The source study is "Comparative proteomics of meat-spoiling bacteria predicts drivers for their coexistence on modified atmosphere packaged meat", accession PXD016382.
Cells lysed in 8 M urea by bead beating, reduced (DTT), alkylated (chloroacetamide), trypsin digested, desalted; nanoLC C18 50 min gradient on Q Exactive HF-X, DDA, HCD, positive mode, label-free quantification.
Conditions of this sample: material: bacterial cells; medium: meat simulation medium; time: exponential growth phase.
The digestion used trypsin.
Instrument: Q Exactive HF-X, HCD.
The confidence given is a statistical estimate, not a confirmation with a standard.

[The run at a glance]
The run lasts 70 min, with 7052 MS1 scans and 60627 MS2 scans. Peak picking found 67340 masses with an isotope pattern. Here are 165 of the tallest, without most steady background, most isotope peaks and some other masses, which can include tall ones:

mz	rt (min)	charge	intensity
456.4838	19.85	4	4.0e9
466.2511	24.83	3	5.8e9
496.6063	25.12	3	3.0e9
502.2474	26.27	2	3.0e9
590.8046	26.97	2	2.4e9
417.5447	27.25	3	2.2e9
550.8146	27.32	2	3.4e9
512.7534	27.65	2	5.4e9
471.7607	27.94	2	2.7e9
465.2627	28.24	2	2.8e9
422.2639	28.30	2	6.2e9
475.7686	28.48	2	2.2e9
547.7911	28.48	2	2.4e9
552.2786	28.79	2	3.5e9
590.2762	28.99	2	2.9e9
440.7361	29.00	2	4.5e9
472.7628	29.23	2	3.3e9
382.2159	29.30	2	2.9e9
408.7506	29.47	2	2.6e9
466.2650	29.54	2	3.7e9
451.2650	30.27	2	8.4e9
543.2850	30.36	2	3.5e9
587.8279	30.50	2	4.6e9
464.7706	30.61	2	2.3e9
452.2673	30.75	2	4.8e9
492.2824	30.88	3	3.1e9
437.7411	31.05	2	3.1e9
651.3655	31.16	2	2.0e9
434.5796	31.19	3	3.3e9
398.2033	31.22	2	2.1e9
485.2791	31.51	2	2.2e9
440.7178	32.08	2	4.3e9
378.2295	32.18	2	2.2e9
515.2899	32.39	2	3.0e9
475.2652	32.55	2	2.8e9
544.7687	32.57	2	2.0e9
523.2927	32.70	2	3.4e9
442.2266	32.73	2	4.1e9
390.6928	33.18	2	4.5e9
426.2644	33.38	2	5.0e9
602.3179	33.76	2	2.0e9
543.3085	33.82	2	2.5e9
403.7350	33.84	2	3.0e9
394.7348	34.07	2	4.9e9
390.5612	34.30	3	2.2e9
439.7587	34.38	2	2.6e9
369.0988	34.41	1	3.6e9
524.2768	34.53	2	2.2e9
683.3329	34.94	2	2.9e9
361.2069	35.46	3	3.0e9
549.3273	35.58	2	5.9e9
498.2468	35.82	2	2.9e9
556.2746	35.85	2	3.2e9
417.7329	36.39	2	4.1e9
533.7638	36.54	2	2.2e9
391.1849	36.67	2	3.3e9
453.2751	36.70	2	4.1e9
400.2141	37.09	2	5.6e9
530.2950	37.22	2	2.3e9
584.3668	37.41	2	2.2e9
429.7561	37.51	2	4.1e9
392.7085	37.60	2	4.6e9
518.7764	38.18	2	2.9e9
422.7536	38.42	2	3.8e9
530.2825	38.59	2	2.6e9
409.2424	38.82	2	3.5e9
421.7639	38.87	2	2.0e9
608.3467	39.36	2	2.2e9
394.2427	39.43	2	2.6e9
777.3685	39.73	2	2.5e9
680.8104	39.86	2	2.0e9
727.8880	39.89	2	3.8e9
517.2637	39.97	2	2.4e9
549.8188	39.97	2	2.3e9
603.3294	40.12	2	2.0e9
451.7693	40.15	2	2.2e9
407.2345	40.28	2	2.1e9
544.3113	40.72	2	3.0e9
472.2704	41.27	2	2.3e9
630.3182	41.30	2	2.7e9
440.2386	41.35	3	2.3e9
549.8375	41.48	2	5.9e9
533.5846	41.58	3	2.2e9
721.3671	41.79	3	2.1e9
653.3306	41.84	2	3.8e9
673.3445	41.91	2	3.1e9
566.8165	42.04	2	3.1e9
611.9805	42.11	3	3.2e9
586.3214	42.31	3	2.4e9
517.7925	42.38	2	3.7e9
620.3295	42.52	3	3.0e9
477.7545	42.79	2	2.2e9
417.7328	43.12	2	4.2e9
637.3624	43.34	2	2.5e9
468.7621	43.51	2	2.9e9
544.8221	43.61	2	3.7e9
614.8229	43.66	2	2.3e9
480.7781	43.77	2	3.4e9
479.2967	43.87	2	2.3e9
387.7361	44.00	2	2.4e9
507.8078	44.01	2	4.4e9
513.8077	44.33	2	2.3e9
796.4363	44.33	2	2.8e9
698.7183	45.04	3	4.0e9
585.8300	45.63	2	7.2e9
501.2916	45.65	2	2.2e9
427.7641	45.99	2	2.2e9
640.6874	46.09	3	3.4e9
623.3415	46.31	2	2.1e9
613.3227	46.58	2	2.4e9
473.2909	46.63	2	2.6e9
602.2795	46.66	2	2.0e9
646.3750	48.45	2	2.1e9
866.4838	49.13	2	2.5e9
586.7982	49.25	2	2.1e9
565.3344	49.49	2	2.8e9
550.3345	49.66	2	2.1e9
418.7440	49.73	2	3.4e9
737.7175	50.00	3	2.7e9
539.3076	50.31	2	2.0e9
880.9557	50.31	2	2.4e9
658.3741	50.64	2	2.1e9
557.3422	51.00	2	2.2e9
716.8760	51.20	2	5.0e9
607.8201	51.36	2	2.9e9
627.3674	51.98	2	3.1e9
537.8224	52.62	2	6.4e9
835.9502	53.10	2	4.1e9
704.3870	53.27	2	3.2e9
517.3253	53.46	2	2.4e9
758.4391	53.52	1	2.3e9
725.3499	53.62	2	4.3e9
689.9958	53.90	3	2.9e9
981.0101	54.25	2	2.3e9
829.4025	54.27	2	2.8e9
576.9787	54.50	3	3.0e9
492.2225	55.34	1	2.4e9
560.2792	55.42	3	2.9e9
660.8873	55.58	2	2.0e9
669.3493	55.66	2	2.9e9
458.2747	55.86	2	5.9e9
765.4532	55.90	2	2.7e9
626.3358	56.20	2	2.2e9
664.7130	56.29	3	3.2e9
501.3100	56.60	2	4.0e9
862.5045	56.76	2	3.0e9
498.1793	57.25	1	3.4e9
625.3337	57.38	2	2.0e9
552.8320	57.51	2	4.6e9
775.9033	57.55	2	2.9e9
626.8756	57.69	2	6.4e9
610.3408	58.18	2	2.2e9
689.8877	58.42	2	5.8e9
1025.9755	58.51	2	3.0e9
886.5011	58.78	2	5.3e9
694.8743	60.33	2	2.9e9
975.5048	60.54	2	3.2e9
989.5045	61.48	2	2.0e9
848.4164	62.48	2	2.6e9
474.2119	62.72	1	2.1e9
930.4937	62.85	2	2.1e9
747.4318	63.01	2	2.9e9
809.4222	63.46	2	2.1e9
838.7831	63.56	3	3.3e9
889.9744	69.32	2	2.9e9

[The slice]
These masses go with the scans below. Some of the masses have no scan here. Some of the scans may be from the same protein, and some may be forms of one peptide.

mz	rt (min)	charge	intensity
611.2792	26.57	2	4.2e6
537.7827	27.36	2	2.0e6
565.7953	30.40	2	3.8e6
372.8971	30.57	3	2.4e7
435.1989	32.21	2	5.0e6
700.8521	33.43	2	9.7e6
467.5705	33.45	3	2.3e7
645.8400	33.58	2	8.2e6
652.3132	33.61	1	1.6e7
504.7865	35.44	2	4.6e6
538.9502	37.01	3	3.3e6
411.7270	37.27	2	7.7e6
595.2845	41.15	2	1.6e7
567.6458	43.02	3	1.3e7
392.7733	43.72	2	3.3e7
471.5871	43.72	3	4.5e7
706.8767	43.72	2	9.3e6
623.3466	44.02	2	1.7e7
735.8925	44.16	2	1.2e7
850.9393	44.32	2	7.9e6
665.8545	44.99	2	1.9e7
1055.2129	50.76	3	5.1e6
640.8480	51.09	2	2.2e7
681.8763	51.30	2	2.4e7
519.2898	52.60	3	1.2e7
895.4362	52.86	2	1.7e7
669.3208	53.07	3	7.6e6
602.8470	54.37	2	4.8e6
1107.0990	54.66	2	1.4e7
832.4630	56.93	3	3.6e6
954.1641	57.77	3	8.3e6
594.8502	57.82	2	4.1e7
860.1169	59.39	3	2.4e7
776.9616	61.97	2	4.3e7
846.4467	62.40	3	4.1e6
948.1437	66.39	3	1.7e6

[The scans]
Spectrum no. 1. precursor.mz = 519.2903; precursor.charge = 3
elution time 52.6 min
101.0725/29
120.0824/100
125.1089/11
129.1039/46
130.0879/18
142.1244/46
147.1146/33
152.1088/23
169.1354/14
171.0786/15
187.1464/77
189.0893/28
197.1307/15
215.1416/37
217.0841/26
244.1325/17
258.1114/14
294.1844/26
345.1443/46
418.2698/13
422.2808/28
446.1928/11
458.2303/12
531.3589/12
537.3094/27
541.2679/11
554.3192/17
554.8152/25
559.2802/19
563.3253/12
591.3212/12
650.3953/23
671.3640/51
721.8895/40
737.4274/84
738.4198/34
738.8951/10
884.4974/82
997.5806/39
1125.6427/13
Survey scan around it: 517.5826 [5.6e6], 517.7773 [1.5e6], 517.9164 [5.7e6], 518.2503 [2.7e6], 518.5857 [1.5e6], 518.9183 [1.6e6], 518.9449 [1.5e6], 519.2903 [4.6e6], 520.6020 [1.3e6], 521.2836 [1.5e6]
Potential peptides:
1) LTSEQLFSLDKFK (0.99)
Peak annotations: 101.0725 -> imm Q, 120.0824 -> imm F, 129.1039 -> y1-H2O, 130.0879 -> y1-NH3, 147.1146 -> y1, 171.0786 -> TS-H2O internal, 187.1464 -> a2, 189.0893 -> TS internal, 197.1307 -> b2-H2O, 215.1416 -> b2, 217.0841 -> SE internal, 244.1325 -> DK internal, 258.1114 -> EQ internal, 294.1844 -> y2, 345.1443 -> SEQ internal, 422.2808 -> y3, 446.1928 -> TSEQ internal, 458.2303 -> SEQL internal, 537.3094 -> y4, 541.2679 -> b5-H2O, 554.3192 -> y9-H2O^2, 554.8152 -> y9-NH3^2, 559.2802 -> b5, 563.3253 -> y9^2, 650.3953 -> y5, 671.3640 -> y11^2, 721.8895 -> y12^2, 737.4274 -> y6, 884.4974 -> y7, 997.5806 -> y8, 1125.6427 -> y9

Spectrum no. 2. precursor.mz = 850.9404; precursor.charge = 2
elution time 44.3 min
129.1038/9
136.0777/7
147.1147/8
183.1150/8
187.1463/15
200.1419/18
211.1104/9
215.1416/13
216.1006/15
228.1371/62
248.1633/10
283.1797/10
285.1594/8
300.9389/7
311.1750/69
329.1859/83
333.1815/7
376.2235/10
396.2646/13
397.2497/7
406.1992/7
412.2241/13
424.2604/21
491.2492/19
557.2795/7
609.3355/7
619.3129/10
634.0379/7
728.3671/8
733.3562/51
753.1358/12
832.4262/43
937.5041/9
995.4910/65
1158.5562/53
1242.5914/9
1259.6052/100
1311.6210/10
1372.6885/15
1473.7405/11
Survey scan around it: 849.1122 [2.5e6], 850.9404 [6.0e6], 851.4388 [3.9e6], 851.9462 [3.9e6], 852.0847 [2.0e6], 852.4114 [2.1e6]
Potential peptides:
1) LNTITYYVNQDQTK (0.99)
Peak annotations: 129.1038 -> y1-H2O, 136.0777 -> imm Y, 147.1147 -> y1, 187.1463 -> TI-CO internal, 200.1419 -> a2, 211.1104 -> b2-NH3, 215.1416 -> TI internal, 216.1006 -> NT internal, 228.1371 -> b2, 248.1633 -> y2, 311.1750 -> b3-H2O, 329.1859 -> b3, 376.2235 -> y3, 424.2604 -> b4-H2O, 491.2492 -> y4, 619.3129 -> y5, 728.3671 -> y12-H2O^2, 733.3562 -> y6, 832.4262 -> y7, 995.4910 -> y8, 1158.5562 -> y9, 1259.6052 -> y10, 1372.6885 -> y11, 1473.7405 -> y12

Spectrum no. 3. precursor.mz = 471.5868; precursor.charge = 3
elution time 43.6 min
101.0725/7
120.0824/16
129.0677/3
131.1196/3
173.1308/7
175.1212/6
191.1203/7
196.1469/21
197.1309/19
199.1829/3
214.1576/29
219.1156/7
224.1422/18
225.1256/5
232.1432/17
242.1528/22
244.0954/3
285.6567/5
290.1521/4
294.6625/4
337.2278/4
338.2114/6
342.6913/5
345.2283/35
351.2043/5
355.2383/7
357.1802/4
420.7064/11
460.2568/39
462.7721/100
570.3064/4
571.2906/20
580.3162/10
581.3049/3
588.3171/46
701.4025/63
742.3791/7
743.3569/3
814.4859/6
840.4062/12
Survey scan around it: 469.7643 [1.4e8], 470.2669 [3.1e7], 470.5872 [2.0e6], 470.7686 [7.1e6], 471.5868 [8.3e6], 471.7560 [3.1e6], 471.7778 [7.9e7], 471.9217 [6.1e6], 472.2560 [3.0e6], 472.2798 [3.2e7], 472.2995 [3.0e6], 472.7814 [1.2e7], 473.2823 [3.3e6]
Potential peptides:
1) FAALGLPTDTHNR (0.99)
Peak annotations: 120.0824 -> imm F, 175.1212 -> y1, 191.1203 -> a2, 219.1156 -> b2, 290.1521 -> b3, 420.7064 -> y7^2, 460.2568 -> b5, 743.3569 -> y6, 840.4062 -> y7
Further peaks fit a co-eluting peptide: QLLQDLGR, charge 2, m/z 471.78; its peaks: 232.1432 -> y2, 242.1528 -> b2, 345.2283 -> y3, 355.2383 -> b3, 588.3171 -> y5, 701.4025 -> y6, 814.4859 -> y7

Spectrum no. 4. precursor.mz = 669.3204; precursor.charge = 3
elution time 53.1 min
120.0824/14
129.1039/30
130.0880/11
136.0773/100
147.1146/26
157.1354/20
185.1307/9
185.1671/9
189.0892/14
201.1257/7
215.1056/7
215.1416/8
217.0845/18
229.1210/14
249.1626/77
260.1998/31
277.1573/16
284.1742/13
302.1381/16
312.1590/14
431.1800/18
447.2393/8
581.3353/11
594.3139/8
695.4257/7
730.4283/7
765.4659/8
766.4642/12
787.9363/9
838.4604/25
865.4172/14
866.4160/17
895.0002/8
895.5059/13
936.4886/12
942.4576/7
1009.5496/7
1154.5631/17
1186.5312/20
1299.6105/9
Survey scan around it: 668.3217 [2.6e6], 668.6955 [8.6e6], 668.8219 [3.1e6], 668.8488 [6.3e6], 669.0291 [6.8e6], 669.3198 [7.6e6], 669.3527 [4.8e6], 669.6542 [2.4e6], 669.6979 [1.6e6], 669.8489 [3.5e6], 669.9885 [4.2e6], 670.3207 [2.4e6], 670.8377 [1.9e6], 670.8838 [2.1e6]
Potential peptides:
1) YLSDVEIDENSFFYHK (0.99)
Peak annotations: 120.0824 -> imm F, 129.1039 -> y1-H2O, 130.0880 -> y1-NH3, 136.0773 -> imm Y, 147.1146 -> y1, 201.1257 -> LS internal, 215.1056 -> DV internal, 229.1210 -> VE internal, 249.1626 -> a2, 277.1573 -> b2, 284.1742 -> y2, 302.1381 -> SDV internal, 431.1800 -> SDVE internal, 447.2393 -> y3, 594.3139 -> y4, 942.4576 -> y7, 1186.5312 -> y9, 1299.6105 -> y10

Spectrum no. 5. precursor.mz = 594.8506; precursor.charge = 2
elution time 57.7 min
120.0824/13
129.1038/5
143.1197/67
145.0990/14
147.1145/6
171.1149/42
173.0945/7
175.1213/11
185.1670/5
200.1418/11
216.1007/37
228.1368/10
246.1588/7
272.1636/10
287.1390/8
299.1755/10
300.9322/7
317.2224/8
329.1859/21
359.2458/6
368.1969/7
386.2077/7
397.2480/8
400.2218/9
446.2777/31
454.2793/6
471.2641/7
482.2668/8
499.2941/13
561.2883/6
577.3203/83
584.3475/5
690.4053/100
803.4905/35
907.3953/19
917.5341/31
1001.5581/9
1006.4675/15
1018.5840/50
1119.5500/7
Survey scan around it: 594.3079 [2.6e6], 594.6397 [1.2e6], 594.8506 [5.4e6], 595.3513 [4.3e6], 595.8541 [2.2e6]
Potential peptides:
1) AVTNLLMSIAR (0.99)
Peak annotations: 143.1197 -> a2, 171.1149 -> b2, 175.1213 -> y1, 200.1418 -> NL-CO internal, 216.1007 -> TN internal, 228.1368 -> NL internal, 246.1588 -> y2, 272.1636 -> b3, 329.1859 -> TNL internal, 359.2458 -> y3, 368.1969 -> b4-H2O, 386.2077 -> b4, 446.2777 -> y4, 482.2668 -> b5-NH3, 499.2941 -> b5, 577.3203 -> y5, 690.4053 -> y6, 803.4905 -> y7, 917.5341 -> y8, 1001.5581 -> y9-NH3, 1018.5840 -> y9

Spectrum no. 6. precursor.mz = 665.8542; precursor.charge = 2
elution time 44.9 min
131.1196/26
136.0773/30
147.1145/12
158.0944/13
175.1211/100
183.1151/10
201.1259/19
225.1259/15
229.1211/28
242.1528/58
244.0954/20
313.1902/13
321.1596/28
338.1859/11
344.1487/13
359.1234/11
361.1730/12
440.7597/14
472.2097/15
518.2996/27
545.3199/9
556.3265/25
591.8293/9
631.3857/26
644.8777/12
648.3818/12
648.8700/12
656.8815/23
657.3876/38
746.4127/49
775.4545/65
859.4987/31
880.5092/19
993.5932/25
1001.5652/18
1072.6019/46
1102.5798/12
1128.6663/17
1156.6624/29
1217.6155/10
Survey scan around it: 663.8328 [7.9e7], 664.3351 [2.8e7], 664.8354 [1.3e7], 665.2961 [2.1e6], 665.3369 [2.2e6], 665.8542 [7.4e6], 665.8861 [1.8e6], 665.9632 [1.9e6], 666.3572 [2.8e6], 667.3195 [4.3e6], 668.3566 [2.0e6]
Potential peptides:
1) LDDQLDLGNTVK (0.99)
Peak annotations: 147.1145 -> y1, 201.1259 -> a2, 229.1211 -> b2, 344.1487 -> b3, 359.1234 -> DDQ internal, 472.2097 -> b4, 518.2996 -> y5, 631.3857 -> y6, 746.4127 -> y7, 859.4987 -> y8, 1102.5798 -> y10, 1217.6155 -> y11

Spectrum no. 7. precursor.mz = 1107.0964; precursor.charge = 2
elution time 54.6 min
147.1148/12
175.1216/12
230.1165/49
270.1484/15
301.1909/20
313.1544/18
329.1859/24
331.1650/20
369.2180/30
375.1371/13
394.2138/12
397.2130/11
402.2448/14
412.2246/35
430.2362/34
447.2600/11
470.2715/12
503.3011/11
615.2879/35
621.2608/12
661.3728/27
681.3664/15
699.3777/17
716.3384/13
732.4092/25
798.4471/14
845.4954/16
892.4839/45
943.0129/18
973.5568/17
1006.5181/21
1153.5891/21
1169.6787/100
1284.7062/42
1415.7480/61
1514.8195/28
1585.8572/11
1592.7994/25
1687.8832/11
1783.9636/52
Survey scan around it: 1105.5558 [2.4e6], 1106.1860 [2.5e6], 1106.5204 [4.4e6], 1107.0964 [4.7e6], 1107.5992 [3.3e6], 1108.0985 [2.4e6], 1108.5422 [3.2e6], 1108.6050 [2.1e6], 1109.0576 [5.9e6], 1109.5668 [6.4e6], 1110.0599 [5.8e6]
Potential peptides:
1) TGAVTPTAVMDPVQLAGTTVQR (0.99)
Peak annotations: 175.1216 -> y1, 230.1165 -> b3, 270.1484 -> PTA internal, 301.1909 -> a4, 329.1859 -> b4, 331.1650 -> AGTT internal, 369.2180 -> AVTP internal, 412.2246 -> b5-H2O, 430.2362 -> b5, 503.3011 -> y4, 615.2879 -> PTAVMD internal, 661.3728 -> y6, 681.3664 -> b8-H2O, 699.3777 -> b8, 732.4092 -> y7, 798.4471 -> b9, 845.4954 -> y8, 892.4839 -> y17^2, 943.0129 -> y18^2, 973.5568 -> y9, 1169.6787 -> y11, 1284.7062 -> y12, 1415.7480 -> y13, 1514.8195 -> y14, 1585.8572 -> y15, 1783.9636 -> y17
Further peaks fit a co-eluting peptide: MSSSIDPDNLFGESGTTEVVK, charge 2, m/z 1107.03; its peaks: 147.1148 -> y1, 621.2608 -> b6, 1006.5181 -> y10, 1153.5891 -> y11, 1592.7994 -> y15

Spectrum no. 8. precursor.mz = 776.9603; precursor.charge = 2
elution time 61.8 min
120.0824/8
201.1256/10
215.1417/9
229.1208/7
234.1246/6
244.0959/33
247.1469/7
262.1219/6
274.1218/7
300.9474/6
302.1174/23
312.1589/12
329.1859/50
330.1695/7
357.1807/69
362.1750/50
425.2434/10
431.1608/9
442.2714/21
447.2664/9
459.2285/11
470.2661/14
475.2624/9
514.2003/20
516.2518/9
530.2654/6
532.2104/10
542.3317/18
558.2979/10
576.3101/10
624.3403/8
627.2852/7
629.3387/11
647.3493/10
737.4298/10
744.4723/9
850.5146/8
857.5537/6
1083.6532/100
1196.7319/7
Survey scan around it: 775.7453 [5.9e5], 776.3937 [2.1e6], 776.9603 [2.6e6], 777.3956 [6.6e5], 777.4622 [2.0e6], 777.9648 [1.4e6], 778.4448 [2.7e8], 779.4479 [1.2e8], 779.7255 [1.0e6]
Potential peptides:
1) AGDIIPEIGQVILSK (0.90)
Peak annotations: 244.0959 -> b3, 329.1859 -> a4, 357.1807 -> b4, 442.2714 -> a5, 470.2661 -> b5, 542.3317 -> y10^2, 624.3403 -> PEIGQV internal, 744.4723 -> y7, 857.5537 -> y8, 1083.6532 -> y10, 1196.7319 -> y11

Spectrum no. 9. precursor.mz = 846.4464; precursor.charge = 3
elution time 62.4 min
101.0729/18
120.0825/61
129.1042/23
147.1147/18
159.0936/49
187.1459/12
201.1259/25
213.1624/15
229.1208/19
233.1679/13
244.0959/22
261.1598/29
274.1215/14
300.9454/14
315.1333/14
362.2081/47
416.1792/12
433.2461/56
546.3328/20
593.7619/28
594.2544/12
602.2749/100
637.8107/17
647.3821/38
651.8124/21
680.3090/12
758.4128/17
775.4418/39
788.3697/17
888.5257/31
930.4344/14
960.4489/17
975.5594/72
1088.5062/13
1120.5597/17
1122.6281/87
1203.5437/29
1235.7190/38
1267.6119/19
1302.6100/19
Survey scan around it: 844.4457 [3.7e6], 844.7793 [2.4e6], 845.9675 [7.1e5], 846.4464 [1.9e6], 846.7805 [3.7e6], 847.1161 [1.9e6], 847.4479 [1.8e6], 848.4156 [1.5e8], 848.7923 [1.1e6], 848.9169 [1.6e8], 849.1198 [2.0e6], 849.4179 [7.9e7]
Potential peptides:
1) WSDGKDVTAQDVLFSLQTLATNK (0.99)
Peak annotations: 101.0729 -> imm Q, 120.0825 -> imm F, 129.1042 -> y1-H2O, 147.1147 -> y1, 159.0936 -> imm W, 201.1259 -> VT internal, 213.1624 -> VL internal, 244.0959 -> QD internal, 261.1598 -> y2, 274.1215 -> b2, 315.1333 -> AQD internal, 362.2081 -> y3, 433.2461 -> y4, 546.3328 -> y5, 593.7619 -> b11-NH3^2, 602.2749 -> b11^2, 647.3821 -> y6, 651.8124 -> b12^2, 758.4128 -> y7-NH3, 775.4418 -> y7, 788.3697 -> b7, 888.5257 -> y8, 960.4489 -> b9, 975.5594 -> y9, 1088.5062 -> b10, 1122.6281 -> y10, 1203.5437 -> b11, 1235.7190 -> y11, 1302.6100 -> b12

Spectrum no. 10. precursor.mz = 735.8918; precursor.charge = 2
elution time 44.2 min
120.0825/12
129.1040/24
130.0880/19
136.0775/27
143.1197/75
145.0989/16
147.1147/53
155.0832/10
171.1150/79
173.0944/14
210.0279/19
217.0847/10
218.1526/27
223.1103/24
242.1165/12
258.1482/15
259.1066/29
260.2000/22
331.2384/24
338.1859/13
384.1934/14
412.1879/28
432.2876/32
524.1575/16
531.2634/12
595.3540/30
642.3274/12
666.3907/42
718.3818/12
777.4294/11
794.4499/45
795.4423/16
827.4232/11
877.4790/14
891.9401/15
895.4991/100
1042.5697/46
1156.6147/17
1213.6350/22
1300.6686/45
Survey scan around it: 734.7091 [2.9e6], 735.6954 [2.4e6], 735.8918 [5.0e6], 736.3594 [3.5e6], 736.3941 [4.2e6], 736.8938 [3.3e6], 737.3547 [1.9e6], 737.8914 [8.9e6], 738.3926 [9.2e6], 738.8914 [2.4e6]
Potential peptides:
1) VASGNFTQAYTAIK (0.99)
Peak annotations: 120.0825 -> imm F, 129.1040 -> y1-H2O, 130.0880 -> y1-NH3, 136.0775 -> imm Y, 143.1197 -> a2, 145.0989 -> TA-CO internal, 147.1147 -> y1, 155.0832 -> TA-H2O internal, 171.1150 -> b2, 173.0944 -> TA internal, 258.1482 -> b3, 259.1066 -> SGN internal, 260.2000 -> y2, 331.2384 -> y3, 412.1879 -> b5-NH3, 432.2876 -> y4, 595.3540 -> y5, 642.3274 -> y12-NH3^2, 666.3907 -> y6, 777.4294 -> y7-NH3, 794.4499 -> y7, 895.4991 -> y8, 1042.5697 -> y9, 1156.6147 -> y10, 1213.6350 -> y11, 1300.6686 -> y12

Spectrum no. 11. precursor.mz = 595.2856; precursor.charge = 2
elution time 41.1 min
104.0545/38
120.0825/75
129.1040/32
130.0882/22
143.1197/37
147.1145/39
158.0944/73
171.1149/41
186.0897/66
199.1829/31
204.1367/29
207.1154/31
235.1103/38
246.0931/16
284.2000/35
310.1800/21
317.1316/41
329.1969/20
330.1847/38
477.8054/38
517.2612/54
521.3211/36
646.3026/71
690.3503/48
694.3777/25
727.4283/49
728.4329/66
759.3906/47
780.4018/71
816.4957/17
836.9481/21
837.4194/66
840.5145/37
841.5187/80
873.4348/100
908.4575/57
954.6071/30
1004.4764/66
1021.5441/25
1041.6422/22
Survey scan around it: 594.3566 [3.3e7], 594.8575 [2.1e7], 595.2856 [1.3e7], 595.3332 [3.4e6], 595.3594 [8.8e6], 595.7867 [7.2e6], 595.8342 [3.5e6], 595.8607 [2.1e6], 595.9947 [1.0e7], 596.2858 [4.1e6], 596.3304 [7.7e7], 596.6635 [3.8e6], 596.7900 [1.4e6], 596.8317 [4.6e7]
Potential peptides:
1) NAMNIEGMGPR (0.99)
Peak annotations: 104.0545 -> imm M, 158.0944 -> a2, 186.0897 -> b2, 246.0931 -> GMG internal, 317.1316 -> b3, 329.1969 -> y3, 517.2612 -> y5, 646.3026 -> y6, 759.3906 -> y7, 873.4348 -> y8, 1004.4764 -> y9

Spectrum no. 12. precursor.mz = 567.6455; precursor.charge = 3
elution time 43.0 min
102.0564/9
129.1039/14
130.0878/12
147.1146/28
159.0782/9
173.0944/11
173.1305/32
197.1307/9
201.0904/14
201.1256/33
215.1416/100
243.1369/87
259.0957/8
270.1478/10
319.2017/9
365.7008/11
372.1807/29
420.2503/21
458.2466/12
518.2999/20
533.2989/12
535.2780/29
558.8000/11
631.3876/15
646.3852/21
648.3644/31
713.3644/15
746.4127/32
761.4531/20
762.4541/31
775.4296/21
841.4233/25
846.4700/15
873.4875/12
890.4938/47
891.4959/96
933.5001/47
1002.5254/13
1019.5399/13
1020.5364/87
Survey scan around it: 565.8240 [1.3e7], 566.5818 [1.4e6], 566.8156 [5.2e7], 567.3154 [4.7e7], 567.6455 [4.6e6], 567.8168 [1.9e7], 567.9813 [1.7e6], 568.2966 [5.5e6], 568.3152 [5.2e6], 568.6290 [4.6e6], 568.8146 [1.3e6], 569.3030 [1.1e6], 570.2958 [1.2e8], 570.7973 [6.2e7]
Potential peptides:
1) VNRLDDQLDLGNTVK at M+1 (0.90)
Peak annotations: 129.1039 -> y1-H2O, 130.0878 -> y1-NH3, 147.1146 -> y1, 518.2999 -> y5, 535.2780 -> b9^2, 631.3876 -> y6, 713.3644 -> b6, 746.4127 -> y7, 841.4233 -> b7

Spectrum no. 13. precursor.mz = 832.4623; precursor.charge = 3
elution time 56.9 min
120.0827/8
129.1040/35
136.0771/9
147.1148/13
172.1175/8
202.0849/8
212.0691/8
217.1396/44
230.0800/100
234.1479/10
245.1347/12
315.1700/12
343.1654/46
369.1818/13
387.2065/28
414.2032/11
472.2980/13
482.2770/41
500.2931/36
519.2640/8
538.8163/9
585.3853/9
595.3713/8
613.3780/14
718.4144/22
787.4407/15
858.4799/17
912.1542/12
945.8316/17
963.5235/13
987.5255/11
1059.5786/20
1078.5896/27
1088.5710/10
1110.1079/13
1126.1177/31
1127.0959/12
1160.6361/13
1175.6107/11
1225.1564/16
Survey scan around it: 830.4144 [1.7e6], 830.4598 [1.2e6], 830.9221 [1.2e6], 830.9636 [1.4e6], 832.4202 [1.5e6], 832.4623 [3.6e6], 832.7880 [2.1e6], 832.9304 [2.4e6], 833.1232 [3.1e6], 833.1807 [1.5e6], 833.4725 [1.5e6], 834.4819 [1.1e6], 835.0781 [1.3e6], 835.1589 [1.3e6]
Potential peptides:
1) MLPELRPIEQLSTEAAQQEIAK (0.90)
Peak annotations: 129.1040 -> y1-H2O, 147.1148 -> y1, 217.1396 -> a2, 245.1347 -> b2, 787.4407 -> y7, 858.4799 -> y8, 987.5255 -> y9, 1088.5710 -> y10, 1126.1177 -> y20^2, 1175.6107 -> y11

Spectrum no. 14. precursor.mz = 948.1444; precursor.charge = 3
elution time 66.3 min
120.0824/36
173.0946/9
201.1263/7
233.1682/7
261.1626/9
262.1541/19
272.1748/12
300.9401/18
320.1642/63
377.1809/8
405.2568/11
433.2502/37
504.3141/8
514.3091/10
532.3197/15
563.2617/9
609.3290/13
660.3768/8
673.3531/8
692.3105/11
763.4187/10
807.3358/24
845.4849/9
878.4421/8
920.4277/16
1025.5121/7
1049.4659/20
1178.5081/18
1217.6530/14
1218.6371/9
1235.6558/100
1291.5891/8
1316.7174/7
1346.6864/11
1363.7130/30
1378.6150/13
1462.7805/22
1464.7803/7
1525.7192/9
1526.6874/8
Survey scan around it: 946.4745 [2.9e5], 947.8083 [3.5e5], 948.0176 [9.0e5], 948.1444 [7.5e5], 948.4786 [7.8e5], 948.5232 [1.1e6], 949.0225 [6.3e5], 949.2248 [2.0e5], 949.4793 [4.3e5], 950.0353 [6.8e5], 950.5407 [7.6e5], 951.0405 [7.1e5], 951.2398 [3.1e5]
Potential peptides:
1) VVHPAPMLSLGDVFSLEELDEWDSR at M+1 (0.99)
Peak annotations: 120.0824 -> imm F, 262.1541 -> y2, 377.1809 -> y3, 563.2617 -> y4, 609.3290 -> b12^2, 692.3105 -> y5, 807.3358 -> y6, 845.4849 -> b8, 920.4277 -> y7, 1049.4659 -> y8, 1178.5081 -> y9, 1217.6530 -> b12, 1291.5891 -> y10, 1316.7174 -> b13, 1378.6150 -> y11, 1525.7192 -> y12

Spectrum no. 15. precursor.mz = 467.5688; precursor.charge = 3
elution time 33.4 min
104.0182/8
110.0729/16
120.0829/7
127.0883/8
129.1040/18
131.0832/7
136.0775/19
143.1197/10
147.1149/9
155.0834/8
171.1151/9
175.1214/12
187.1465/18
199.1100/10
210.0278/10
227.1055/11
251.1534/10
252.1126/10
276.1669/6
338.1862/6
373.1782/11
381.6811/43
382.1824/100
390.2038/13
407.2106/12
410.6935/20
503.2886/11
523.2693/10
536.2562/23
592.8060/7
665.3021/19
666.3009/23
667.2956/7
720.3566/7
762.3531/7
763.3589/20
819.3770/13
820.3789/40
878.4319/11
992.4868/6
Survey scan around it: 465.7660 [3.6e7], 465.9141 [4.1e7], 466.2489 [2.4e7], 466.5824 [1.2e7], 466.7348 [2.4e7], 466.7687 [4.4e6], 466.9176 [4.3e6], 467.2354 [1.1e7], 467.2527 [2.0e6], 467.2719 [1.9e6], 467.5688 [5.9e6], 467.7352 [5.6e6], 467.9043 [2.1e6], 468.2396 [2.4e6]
Potential peptides:
1) ASLHNPDYLNEK (0.90)
Peak annotations: 110.0729 -> imm H, 129.1040 -> y1-H2O, 131.0832 -> a2, 136.0775 -> imm Y, 147.1149 -> y1, 338.1862 -> SLH internal, 373.1782 -> y3-NH3, 390.2038 -> y3, 503.2886 -> y4, 523.2693 -> b5, 878.4319 -> y7, 992.4868 -> y8
Further peaks fit a co-eluting peptide: LGPEEMTR, charge 2, m/z 466.74; its peaks: 171.1151 -> b2, 175.1214 -> y1, 407.2106 -> y3, 536.2562 -> y4, 665.3021 -> y5, 762.3531 -> y6, 819.3770 -> y7

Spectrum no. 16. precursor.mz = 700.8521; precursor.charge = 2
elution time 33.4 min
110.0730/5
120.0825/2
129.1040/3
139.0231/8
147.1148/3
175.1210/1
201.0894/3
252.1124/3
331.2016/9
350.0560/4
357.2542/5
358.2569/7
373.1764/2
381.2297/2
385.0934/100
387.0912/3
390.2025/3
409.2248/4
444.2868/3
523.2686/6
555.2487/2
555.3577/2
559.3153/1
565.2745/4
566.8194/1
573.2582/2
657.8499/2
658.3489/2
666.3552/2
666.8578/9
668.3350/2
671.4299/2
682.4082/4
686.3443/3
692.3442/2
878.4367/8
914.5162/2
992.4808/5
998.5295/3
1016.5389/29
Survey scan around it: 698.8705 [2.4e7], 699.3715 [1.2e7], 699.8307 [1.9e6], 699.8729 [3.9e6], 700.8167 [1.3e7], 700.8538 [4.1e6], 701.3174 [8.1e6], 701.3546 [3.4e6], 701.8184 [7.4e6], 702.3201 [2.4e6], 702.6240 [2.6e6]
The same neutral mass as scan 15, at another charge and at about the same time. Recurring here: that scan's b5, y1, y3, y7 and y8.
Potential peptides:
1) ASLHNPDYLNEK (0.99)
Peak annotations: 110.0730 -> imm H, 129.1040 -> y1-H2O, 147.1148 -> y1, 373.1764 -> y3-NH3, 381.2297 -> a4, 390.2025 -> y3, 409.2248 -> b4, 523.2686 -> b5, 565.2745 -> y9^2, 666.3552 -> y5, 692.3442 -> precursor-NH3^2, 878.4367 -> y7, 992.4808 -> y8

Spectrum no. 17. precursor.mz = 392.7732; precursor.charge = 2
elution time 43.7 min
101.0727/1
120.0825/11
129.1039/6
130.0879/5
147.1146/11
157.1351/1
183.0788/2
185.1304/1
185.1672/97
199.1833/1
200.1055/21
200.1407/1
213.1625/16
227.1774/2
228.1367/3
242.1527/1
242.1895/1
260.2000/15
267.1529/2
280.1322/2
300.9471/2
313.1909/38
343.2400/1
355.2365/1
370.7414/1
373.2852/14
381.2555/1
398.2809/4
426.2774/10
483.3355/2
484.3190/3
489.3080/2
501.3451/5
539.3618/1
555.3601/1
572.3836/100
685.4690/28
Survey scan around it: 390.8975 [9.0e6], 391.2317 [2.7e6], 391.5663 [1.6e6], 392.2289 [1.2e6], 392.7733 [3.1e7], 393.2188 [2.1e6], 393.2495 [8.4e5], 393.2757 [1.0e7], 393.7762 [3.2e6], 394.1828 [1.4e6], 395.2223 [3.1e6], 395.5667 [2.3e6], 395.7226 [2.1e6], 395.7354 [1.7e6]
Potential peptides:
1) VIAQLLK (0.99)
Peak annotations: 101.0727 -> imm Q, 129.1039 -> y1-H2O, 130.0879 -> y1-NH3, 147.1146 -> y1, 157.1351 -> IA-CO internal, 185.1304 -> IA internal, 185.1672 -> a2, 199.1833 -> LL-CO internal, 200.1055 -> AQ internal, 213.1625 -> b2, 227.1774 -> LL internal, 242.1527 -> QL internal, 242.1895 -> y2-H2O, 260.2000 -> y2, 313.1909 -> IAQ internal, 343.2400 -> y6^2, 355.2365 -> QLL internal, 373.2852 -> y3, 426.2774 -> IAQL internal, 483.3355 -> y4-H2O, 484.3190 -> y4-NH3, 501.3451 -> y4, 555.3601 -> y5-NH3, 572.3836 -> y5, 685.4690 -> y6

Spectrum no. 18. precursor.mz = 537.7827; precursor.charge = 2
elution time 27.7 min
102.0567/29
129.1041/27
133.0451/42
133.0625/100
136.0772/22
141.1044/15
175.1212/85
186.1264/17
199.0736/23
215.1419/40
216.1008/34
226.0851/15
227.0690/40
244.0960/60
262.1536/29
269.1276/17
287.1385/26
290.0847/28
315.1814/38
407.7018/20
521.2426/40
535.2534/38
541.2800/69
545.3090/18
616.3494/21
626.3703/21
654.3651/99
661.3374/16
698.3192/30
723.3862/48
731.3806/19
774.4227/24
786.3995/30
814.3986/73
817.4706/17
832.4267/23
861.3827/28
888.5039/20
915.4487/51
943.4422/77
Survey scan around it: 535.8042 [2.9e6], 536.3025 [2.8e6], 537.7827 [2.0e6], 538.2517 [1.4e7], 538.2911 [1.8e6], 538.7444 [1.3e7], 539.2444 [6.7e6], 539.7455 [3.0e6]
Potential peptides:
1) ELTDAGVNQK (0.90)
Peak annotations: 102.0567 -> a1, 215.1419 -> a2, 407.7018 -> y8-H2O^2, 545.3090 -> y5, 616.3494 -> y6, 731.3806 -> y7, 814.3986 -> y8-H2O, 832.4267 -> y8

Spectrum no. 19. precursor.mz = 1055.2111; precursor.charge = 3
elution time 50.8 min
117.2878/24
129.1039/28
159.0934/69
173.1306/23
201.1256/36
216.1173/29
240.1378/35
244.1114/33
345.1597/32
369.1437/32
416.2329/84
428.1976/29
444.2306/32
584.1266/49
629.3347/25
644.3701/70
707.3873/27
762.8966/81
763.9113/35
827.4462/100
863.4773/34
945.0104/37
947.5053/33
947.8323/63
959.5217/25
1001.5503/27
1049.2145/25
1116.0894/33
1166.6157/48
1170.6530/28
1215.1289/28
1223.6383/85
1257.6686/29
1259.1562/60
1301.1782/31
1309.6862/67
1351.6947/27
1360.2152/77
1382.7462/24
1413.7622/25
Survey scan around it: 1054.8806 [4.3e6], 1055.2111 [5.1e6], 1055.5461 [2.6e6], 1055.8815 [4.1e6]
Potential peptides:
1) VTGWTTANTNDLYAQLGVSQSKPVTSGNPR at M+1 (0.90)
Peak annotations: 159.0934 -> imm W, 173.1306 -> a2, 201.1256 -> b2, 216.1173 -> GW-CO internal, 240.1378 -> b3-H2O, 244.1114 -> GW internal, 345.1597 -> TGW internal, 416.2329 -> a4, 444.2306 -> b4, 629.3347 -> y12^2, 707.3873 -> y14^2, 827.4462 -> y8, 863.4773 -> y17^2, 945.0104 -> y18^2, 1001.5503 -> y19^2, 1049.2145 -> precursor-NH3^3, 1116.0894 -> y21^2, 1166.6157 -> y22^2, 1170.6530 -> y11, 1215.1289 -> y23-NH3^2, 1223.6383 -> y23^2, 1257.6686 -> y12, 1259.1562 -> y24^2, 1301.1782 -> y25-NH3^2, 1309.6862 -> y25^2, 1351.6947 -> b26-H2O^2, 1360.2152 -> y26^2, 1413.7622 -> y14

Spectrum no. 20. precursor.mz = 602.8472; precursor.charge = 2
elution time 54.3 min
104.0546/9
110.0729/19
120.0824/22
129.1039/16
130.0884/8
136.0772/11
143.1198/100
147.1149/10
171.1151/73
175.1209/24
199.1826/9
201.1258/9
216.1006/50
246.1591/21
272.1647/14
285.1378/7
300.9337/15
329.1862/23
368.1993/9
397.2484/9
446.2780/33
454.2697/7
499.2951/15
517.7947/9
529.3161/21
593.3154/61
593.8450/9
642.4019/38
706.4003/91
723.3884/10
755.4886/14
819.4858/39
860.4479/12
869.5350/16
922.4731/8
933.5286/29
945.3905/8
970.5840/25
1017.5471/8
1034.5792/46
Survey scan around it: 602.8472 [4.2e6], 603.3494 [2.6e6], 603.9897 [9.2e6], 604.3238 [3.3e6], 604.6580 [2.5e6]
Against scan 5, this peptide measures about 15.99 Da heavier. Shared peaks include that scan's b2, b3, b5, y1, y2 and y4. Shifted by that mass: scan 5's y5 to 593.3154, y6 to 706.4003, y7 to 819.4858, y8 to 933.5286, y9 to 1034.5792.
Potential peptides:
1) AVTNLLM(ox)SIAR (0.99)
Peak annotations: 104.0546 -> imm M, 143.1198 -> a2, 171.1151 -> b2, 175.1209 -> y1, 201.1258 -> VT internal, 216.1006 -> TN internal, 246.1591 -> y2, 272.1647 -> b3, 329.1862 -> TNL internal, 368.1993 -> b4-H2O, 446.2780 -> y4, 499.2951 -> b5, 517.7947 -> y9^2, 529.3161 -> y5-CH4SO, 593.3154 -> y5, 593.8450 -> precursor-H2O^2, 642.4019 -> y6-CH4SO, 706.4003 -> y6, 755.4886 -> y7-CH4SO, 819.4858 -> y7, 869.5350 -> y8-CH4SO, 933.5286 -> y8, 970.5840 -> y9-CH4SO, 1017.5471 -> y9-NH3, 1034.5792 -> y9

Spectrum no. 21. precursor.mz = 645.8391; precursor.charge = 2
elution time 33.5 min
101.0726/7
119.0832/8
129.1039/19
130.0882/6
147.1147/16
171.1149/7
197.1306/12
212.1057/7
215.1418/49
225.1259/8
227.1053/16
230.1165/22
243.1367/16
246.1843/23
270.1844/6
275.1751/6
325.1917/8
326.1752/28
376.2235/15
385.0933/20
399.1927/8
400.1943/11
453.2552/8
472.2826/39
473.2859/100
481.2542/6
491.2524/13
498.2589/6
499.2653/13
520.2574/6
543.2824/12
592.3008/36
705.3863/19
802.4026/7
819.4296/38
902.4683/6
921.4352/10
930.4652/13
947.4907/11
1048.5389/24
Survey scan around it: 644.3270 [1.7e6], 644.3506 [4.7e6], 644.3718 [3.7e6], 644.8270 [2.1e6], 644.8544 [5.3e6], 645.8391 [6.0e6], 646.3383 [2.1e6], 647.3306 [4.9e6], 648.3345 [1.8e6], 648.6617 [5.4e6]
Potential peptides:
1) ELTQNLTDTQK (0.99)
Peak annotations: 101.0726 -> imm Q, 129.1039 -> y1-H2O, 130.0882 -> y1-NH3, 147.1147 -> y1, 212.1057 -> TQ-H2O internal, 215.1418 -> a2, 225.1259 -> b2-H2O, 230.1165 -> TQ internal, 243.1367 -> b2, 275.1751 -> y2, 326.1752 -> b3-H2O, 376.2235 -> y3, 491.2524 -> y4, 592.3008 -> y5, 705.3863 -> y6, 802.4026 -> y7-NH3, 819.4296 -> y7, 930.4652 -> y8-NH3, 947.4907 -> y8, 1048.5389 -> y9

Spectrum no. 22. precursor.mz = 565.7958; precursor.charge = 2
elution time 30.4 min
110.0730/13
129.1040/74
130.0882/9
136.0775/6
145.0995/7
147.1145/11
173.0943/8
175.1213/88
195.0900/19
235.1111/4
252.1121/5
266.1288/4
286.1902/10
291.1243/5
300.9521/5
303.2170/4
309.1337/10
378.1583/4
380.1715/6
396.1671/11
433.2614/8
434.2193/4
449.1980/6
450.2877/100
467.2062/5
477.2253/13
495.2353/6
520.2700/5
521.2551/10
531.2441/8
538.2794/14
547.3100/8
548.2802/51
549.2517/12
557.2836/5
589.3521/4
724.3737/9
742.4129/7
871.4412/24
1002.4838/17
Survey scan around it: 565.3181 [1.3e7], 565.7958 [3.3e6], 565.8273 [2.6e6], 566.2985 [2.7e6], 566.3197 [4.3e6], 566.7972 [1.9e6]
Potential peptides:
1) KMFYNNSVK (0.90)
Peak annotations: 130.0882 -> y1-NH3, 136.0775 -> imm Y, 147.1145 -> y1, 557.2836 -> precursor-NH3^2, 724.3737 -> y6, 871.4412 -> y7, 1002.4838 -> y8

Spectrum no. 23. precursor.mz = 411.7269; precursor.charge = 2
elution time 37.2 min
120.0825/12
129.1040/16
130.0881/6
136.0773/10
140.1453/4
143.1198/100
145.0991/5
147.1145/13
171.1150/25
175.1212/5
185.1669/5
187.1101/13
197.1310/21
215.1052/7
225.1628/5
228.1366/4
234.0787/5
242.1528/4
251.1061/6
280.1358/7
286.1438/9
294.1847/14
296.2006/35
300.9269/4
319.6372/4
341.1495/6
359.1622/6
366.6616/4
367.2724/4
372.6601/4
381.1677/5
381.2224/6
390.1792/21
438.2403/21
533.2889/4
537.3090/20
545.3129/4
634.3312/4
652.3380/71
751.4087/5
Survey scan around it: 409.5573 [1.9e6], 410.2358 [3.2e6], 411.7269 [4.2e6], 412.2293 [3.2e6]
Potential peptides:
1) AVDVGSFK (0.99)
Peak annotations: 120.0825 -> imm F, 129.1040 -> y1-H2O, 130.0881 -> y1-NH3, 143.1198 -> a2, 147.1145 -> y1, 171.1150 -> b2, 187.1101 -> VD-CO internal, 215.1052 -> VD internal, 286.1438 -> b3, 294.1847 -> y2, 359.1622 -> DVGS internal, 381.2224 -> y3, 438.2403 -> y4, 537.3090 -> y5, 634.3312 -> y6-H2O, 652.3380 -> y6, 751.4087 -> y7

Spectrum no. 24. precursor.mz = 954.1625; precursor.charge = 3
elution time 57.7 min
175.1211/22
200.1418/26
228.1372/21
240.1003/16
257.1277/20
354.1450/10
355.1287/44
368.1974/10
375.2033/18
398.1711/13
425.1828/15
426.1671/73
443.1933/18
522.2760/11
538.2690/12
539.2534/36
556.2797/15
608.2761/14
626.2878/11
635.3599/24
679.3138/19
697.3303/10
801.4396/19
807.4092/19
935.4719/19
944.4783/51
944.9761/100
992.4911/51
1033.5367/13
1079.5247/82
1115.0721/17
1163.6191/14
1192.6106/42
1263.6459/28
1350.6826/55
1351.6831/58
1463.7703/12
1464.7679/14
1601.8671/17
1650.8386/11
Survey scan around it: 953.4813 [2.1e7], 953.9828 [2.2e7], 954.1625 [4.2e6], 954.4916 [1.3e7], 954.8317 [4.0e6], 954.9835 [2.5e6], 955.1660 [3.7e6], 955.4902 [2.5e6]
Potential peptides:
1) NLSAFVYYTAEPDILGSTTQSDALKR (0.60)
2) anything else (0.40)
Peak annotations: 175.1211 -> y1, 200.1418 -> a2, 228.1372 -> b2, 368.1974 -> b4-H2O, 801.4396 -> y15^2, 1033.5367 -> y19^2, 1115.0721 -> y20^2, 1163.6191 -> y11, 1601.8671 -> y15
Further peaks fit a co-eluting peptide: QQDALSALSGGAGDLFAER, charge 2, m/z 953.48; its peaks: 257.1277 -> b2, 375.2033 -> y3, 443.1933 -> b4, 522.2760 -> y4, 556.2797 -> b5, 635.3599 -> y5, 807.4092 -> y7, 935.4719 -> y9, 992.4911 -> y10, 1079.5247 -> y11, 1192.6106 -> y12, 1263.6459 -> y13, 1350.6826 -> y14, 1463.7703 -> y15

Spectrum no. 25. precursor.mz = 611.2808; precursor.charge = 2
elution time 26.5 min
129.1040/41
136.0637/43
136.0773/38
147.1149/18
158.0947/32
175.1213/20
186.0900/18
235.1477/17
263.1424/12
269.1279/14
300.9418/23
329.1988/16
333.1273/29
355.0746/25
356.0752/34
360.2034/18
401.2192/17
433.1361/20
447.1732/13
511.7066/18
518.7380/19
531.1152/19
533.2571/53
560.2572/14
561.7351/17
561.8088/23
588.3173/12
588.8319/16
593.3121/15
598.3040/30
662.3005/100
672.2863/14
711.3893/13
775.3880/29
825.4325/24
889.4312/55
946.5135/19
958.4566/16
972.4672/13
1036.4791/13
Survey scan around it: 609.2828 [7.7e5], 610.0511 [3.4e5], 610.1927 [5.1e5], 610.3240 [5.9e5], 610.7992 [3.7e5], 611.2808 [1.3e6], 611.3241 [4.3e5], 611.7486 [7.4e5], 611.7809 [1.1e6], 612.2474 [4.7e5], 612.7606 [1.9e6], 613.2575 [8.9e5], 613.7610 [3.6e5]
Potential peptides:
1) NAM(ox)NIEGM(ox)GPR (0.99)
Peak annotations: 158.0947 -> a2, 175.1213 -> y1, 186.0900 -> b2, 269.1279 -> b3-CH4SO, 329.1988 -> y3, 333.1273 -> b3, 447.1732 -> b4, 518.7380 -> y9^2, 533.2571 -> y5, 560.2572 -> b5, 598.3040 -> y6-CH4SO, 662.3005 -> y6, 711.3893 -> y7-CH4SO, 775.3880 -> y7, 825.4325 -> y8-CH4SO, 889.4312 -> y8, 972.4672 -> y9-CH4SO

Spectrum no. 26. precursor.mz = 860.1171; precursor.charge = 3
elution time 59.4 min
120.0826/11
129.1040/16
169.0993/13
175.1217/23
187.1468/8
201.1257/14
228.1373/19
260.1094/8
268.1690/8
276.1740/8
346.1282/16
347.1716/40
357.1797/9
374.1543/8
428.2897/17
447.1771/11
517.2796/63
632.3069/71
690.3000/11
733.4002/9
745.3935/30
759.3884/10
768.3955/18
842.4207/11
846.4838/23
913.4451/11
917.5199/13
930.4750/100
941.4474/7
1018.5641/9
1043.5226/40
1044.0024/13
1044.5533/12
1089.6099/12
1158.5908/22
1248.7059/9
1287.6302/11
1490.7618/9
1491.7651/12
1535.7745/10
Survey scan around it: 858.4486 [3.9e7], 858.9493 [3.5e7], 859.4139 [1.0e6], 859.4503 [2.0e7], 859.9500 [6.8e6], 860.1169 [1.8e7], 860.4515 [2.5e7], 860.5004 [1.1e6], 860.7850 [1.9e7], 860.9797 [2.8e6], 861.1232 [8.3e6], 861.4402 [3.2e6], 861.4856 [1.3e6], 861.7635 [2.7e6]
Potential peptides:
1) FKDLQTIATATTEDIANIDGIGDR (0.99)
Peak annotations: 120.0826 -> imm F, 175.1217 -> y1, 228.1373 -> NI internal, 276.1740 -> b2, 346.1282 -> TED internal, 347.1716 -> y3, 357.1797 -> DLQ internal, 447.1771 -> TTED internal, 517.2796 -> y5, 632.3069 -> y6, 733.4002 -> b6, 745.3935 -> y7, 759.3884 -> b14-H2O^2, 768.3955 -> b14^2, 846.4838 -> b7, 913.4451 -> y9-NH3, 917.5199 -> b8, 930.4750 -> y9, 1018.5641 -> b9, 1089.6099 -> b10, 1158.5908 -> y11, 1287.6302 -> y12, 1535.7745 -> b14

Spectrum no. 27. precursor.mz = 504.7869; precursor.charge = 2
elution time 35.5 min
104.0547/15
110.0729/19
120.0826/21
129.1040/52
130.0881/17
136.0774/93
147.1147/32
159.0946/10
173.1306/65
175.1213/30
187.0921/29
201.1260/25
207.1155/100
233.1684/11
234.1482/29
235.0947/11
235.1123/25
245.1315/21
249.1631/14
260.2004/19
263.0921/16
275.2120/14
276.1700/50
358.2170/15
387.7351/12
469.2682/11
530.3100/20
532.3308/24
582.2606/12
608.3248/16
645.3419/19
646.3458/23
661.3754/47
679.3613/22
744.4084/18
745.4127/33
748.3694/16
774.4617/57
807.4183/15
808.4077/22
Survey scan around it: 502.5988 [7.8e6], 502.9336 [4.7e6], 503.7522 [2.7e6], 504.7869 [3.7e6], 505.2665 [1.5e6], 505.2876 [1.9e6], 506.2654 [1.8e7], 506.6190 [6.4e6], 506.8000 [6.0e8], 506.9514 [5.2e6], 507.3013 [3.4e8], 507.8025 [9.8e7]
Potential peptides:
1) AYIEAWKK (0.99)
Peak annotations: 129.1040 -> y1-H2O, 130.0881 -> y1-NH3, 136.0774 -> imm Y, 147.1147 -> y1, 159.0946 -> imm W, 207.1155 -> a2, 235.1123 -> b2, 275.2120 -> y2, 387.7351 -> y6^2, 469.2682 -> y7^2, 532.3308 -> y4, 661.3754 -> y5, 774.4617 -> y6

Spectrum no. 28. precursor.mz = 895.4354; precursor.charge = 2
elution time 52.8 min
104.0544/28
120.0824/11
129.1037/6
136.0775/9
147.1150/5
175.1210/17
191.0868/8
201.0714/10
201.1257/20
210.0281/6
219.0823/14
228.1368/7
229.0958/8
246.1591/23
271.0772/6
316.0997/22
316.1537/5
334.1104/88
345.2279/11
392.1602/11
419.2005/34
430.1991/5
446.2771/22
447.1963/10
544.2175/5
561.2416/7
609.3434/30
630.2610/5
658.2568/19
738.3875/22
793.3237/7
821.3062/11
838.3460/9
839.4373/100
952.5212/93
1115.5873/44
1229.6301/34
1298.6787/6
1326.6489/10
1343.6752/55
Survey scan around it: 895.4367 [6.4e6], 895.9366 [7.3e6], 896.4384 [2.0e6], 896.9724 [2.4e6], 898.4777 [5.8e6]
Potential peptides:
1) MSDINNYITEYTVAR (0.99)
Peak annotations: 104.0544 -> imm M, 136.0775 -> imm Y, 175.1210 -> y1, 191.0868 -> a2, 201.0714 -> b2-H2O, 201.1257 -> TV internal, 219.0823 -> b2, 228.1368 -> IN internal, 229.0958 -> NN internal, 246.1591 -> y2, 316.0997 -> b3-H2O, 316.1537 -> SDI internal, 334.1104 -> b3, 345.2279 -> y3, 392.1602 -> NNY internal, 419.2005 -> a4, 430.1991 -> SDIN internal, 446.2771 -> y4, 447.1963 -> b4, 544.2175 -> b5-NH3, 561.2416 -> b5, 609.3434 -> y5, 658.2568 -> b6-NH3, 738.3875 -> y6, 838.3460 -> b7, 839.4373 -> y7, 952.5212 -> y8, 1115.5873 -> y9, 1229.6301 -> y10, 1326.6489 -> y11-NH3, 1343.6752 -> y11

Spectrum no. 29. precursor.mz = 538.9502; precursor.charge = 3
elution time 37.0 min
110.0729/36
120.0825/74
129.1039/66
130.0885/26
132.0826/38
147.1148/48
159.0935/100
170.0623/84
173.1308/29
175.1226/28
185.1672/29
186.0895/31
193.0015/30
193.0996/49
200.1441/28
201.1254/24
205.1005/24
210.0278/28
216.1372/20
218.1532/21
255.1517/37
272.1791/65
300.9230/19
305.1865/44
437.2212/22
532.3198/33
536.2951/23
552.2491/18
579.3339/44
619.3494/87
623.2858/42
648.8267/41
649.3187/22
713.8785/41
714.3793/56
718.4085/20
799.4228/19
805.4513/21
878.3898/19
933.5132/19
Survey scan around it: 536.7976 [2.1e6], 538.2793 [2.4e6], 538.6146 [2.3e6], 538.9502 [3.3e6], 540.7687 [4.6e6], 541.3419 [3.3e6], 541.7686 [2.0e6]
Potential peptides:
1) WLQDHGASVSGAVSAK at M+2 (0.99)
Peak annotations: 110.0729 -> imm H, 129.1039 -> y1-H2O, 130.0885 -> y1-NH3, 147.1148 -> y1, 159.0935 -> imm W, 200.1441 -> y2-H2O, 201.1254 -> y2-NH3, 218.1532 -> y2, 272.1791 -> a2, 305.1865 -> y3, 532.3198 -> y6, 619.3494 -> y7, 648.8267 -> y14-NH3^2, 713.8785 -> y15^2, 714.3793 -> y15^2 iso1, 805.4513 -> y9, 878.3898 -> b8-NH3, 933.5132 -> y11

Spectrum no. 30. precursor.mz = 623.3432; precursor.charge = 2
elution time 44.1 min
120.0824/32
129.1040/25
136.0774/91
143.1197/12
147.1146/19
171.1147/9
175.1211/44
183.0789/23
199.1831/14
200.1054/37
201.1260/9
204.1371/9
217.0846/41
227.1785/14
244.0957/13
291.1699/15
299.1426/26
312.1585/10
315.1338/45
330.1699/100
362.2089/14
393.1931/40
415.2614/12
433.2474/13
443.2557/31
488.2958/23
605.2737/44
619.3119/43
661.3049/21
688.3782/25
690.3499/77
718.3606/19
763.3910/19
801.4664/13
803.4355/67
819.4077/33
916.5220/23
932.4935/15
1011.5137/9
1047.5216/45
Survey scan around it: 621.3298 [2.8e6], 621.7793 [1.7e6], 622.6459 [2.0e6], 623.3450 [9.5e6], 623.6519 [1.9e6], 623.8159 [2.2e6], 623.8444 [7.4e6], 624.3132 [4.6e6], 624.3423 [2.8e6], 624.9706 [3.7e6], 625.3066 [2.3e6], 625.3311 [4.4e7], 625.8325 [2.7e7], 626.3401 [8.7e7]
Potential peptides:
1) TDLLIAGEAAGSK (0.99)
Peak annotations: 129.1040 -> y1-H2O, 147.1146 -> y1, 200.1054 -> AAG internal, 217.0846 -> b2, 291.1699 -> y3, 312.1585 -> b3-H2O, 330.1699 -> b3, 362.2089 -> y4, 415.2614 -> a4, 433.2474 -> y5, 443.2557 -> b4, 619.3119 -> y7, 690.3499 -> y8, 803.4355 -> y9, 916.5220 -> y10

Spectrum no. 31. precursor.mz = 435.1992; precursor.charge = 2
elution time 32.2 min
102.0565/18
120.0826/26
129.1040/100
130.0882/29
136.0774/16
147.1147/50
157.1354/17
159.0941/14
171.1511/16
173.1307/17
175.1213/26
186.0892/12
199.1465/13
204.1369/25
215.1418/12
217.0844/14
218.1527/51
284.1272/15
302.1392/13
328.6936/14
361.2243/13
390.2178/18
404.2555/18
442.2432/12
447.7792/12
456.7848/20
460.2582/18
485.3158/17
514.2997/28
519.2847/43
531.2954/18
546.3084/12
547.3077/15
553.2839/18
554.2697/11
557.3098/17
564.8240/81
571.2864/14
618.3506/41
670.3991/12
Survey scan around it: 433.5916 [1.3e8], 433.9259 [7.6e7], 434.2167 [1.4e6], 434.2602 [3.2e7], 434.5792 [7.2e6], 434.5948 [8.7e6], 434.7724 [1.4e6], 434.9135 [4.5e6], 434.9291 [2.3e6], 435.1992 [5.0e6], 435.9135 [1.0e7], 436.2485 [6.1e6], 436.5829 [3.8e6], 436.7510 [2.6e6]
Potential peptides:
1) NSDYWGK (0.98)
Peak annotations: 130.0882 -> y1-NH3, 136.0774 -> imm Y, 147.1147 -> y1, 159.0941 -> imm W, 204.1369 -> y2, 390.2178 -> y3, 553.2839 -> y4

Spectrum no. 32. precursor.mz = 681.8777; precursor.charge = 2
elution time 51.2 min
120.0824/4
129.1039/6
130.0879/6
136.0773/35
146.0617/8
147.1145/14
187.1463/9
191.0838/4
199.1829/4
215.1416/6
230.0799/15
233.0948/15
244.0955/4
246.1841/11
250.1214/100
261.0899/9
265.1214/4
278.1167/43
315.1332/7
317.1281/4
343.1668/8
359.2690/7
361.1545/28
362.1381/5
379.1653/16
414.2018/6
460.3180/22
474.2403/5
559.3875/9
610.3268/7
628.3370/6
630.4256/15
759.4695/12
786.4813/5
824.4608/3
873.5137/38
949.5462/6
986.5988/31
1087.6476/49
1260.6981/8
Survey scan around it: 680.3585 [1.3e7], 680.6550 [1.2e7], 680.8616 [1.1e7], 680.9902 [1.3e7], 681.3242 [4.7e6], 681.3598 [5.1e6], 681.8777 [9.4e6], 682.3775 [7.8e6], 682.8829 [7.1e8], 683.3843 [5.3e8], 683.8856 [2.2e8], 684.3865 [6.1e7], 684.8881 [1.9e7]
Potential peptides:
1) DNLAYGIDGVVVK (0.99)
Peak annotations: 129.1039 -> y1-H2O, 130.0879 -> y1-NH3, 136.0773 -> imm Y, 147.1145 -> y1, 230.0799 -> b2, 246.1841 -> y2, 343.1668 -> b3, 414.2018 -> b4, 786.4813 -> y8, 949.5462 -> y9

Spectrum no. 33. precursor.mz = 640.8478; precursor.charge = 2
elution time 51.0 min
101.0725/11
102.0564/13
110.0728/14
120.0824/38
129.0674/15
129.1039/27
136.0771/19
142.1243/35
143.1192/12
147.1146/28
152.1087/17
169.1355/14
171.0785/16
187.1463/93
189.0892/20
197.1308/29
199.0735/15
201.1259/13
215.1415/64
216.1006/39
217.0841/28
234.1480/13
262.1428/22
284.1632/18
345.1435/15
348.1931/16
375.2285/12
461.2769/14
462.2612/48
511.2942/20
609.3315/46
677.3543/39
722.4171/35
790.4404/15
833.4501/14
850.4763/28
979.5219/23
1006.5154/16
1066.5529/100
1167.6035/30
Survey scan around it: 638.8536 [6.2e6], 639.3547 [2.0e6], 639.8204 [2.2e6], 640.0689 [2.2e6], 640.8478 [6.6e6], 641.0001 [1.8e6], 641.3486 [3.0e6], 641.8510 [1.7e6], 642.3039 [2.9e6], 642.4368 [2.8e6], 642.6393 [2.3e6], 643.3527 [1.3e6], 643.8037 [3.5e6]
Compared with scan 1, the neutral mass is about 275.17 Da lighter. Recurring here: that scan's b2 and y1. Moved by the same mass: scan 1's y4 to 262.1428 (y2 here), y5 to 375.2285 (y3 here), y6 to 462.2612 (y4 here), y7 to 609.3315 (y5 here), y8 to 722.4171 (y6 here).
Potential peptides:
1) LTSEQLFSLDK (0.99)
Peak annotations: 101.0725 -> imm Q, 102.0564 -> imm E, 120.0824 -> imm F, 129.1039 -> y1-H2O, 147.1146 -> y1, 171.0785 -> TS-H2O internal, 187.1463 -> a2, 189.0892 -> TS internal, 197.1308 -> b2-H2O, 199.0735 -> SE-H2O internal, 201.1259 -> SL internal, 215.1415 -> b2, 217.0841 -> SE internal, 262.1428 -> y2, 284.1632 -> b3-H2O, 345.1435 -> SEQ internal, 348.1931 -> LFS internal, 375.2285 -> y3, 462.2612 -> y4, 609.3315 -> y5, 722.4171 -> y6, 833.4501 -> y7-NH3, 850.4763 -> y7, 979.5219 -> y8, 1066.5529 -> y9, 1167.6035 -> y10

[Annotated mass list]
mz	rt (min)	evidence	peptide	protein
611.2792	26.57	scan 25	NAM(ox)NIEGM(ox)GPR	ligA
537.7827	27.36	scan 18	ELTDAGVNQK	ligA
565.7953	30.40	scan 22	KMFYNNSVK	a variant or close relative of Peptide-binding protein (A0AB35FZD4)
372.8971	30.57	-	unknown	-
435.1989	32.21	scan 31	NSDYWGK	Peptide-binding protein (A0AB35FZD4)
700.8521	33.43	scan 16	ASLHNPDYLNEK	ligA
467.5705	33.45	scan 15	ASLHNPDYLNEK	ligA
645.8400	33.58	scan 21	ELTQNLTDTQK	a variant or close relative of Peptide-binding protein (A0AB35FZD4)
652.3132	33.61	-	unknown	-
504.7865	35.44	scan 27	AYIEAWKK	Peptide-binding protein (A0AB35FZD4)
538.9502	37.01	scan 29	WLQDHGASVSGAVSAK at M+2	ligA
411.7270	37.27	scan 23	AVDVGSFK	Peptide-binding protein (A0AB35FZD4)
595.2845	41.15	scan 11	NAMNIEGMGPR	ligA
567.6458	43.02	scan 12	VNRLDDQLDLGNTVK at M+1	ligA
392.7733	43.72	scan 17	VIAQLLK	ligA
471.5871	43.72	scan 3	FAALGLPTDTHNR	ligA
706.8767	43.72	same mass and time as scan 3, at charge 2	FAALGLPTDTHNR	ligA
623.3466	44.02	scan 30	TDLLIAGEAAGSK	ligA
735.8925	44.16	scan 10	VASGNFTQAYTAIK	Peptide-binding protein (A0AB35FZD4)
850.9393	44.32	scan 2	LNTITYYVNQDQTK	Peptide-binding protein (A0AB35FZD4)
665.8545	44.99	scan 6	LDDQLDLGNTVK	ligA
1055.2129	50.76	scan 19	VTGWTTANTNDLYAQLGVSQSKPVTSGNPR at M+1	Peptide-binding protein (A0AB35FZD4)
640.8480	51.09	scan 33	LTSEQLFSLDK	ligA
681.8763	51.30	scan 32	DNLAYGIDGVVVK	ligA
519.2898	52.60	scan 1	LTSEQLFSLDKFK	ligA
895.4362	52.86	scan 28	MSDINNYITEYTVAR	ligA
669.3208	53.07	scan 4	YLSDVEIDENSFFYHK	ligA
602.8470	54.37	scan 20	AVTNLLM(ox)SIAR	ligA
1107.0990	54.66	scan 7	TGAVTPTAVMDPVQLAGTTVQR	ligA
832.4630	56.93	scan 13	MLPELRPIEQLSTEAAQQEIAK	ligA
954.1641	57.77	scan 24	NLSAFVYYTAEPDILGSTTQSDALKR (uncertain)	ligA, if the peptide is right
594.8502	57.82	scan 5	AVTNLLMSIAR	ligA
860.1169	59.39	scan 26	FKDLQTIATATTEDIANIDGIGDR	ligA
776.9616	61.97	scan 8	AGDIIPEIGQVILSK	ligA
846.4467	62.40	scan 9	WSDGKDVTAQDVLFSLQTLATNK	Peptide-binding protein (A0AB35FZD4)
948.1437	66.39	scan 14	VVHPAPMLSLGDVFSLEELDEWDSR at M+1	ligA

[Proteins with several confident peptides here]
- Scans 1, 3, 4, 5, 6, 7, 8, 11, 12, 13, 14, 15, 16, 17, 18, 20, 25, 26, 28, 29, 30, 32 and 33: 20 peptides of DNA ligase (ligA, A0AB35G0Y7). These scans cover residues 1-22, 86-110, 253-265, 270-312, 341-374, 387-401, 453-470, 483-495, 498-508, 538-561, 581-606 and 625-653 of its 681 residues. Scan 24 may belong here too.
- Scans 2, 9, 10, 19, 21, 22, 23, 27 and 31: 9 peptides of Peptide-binding protein (KII88_05090, A0AB35FZD4) or of its close relatives.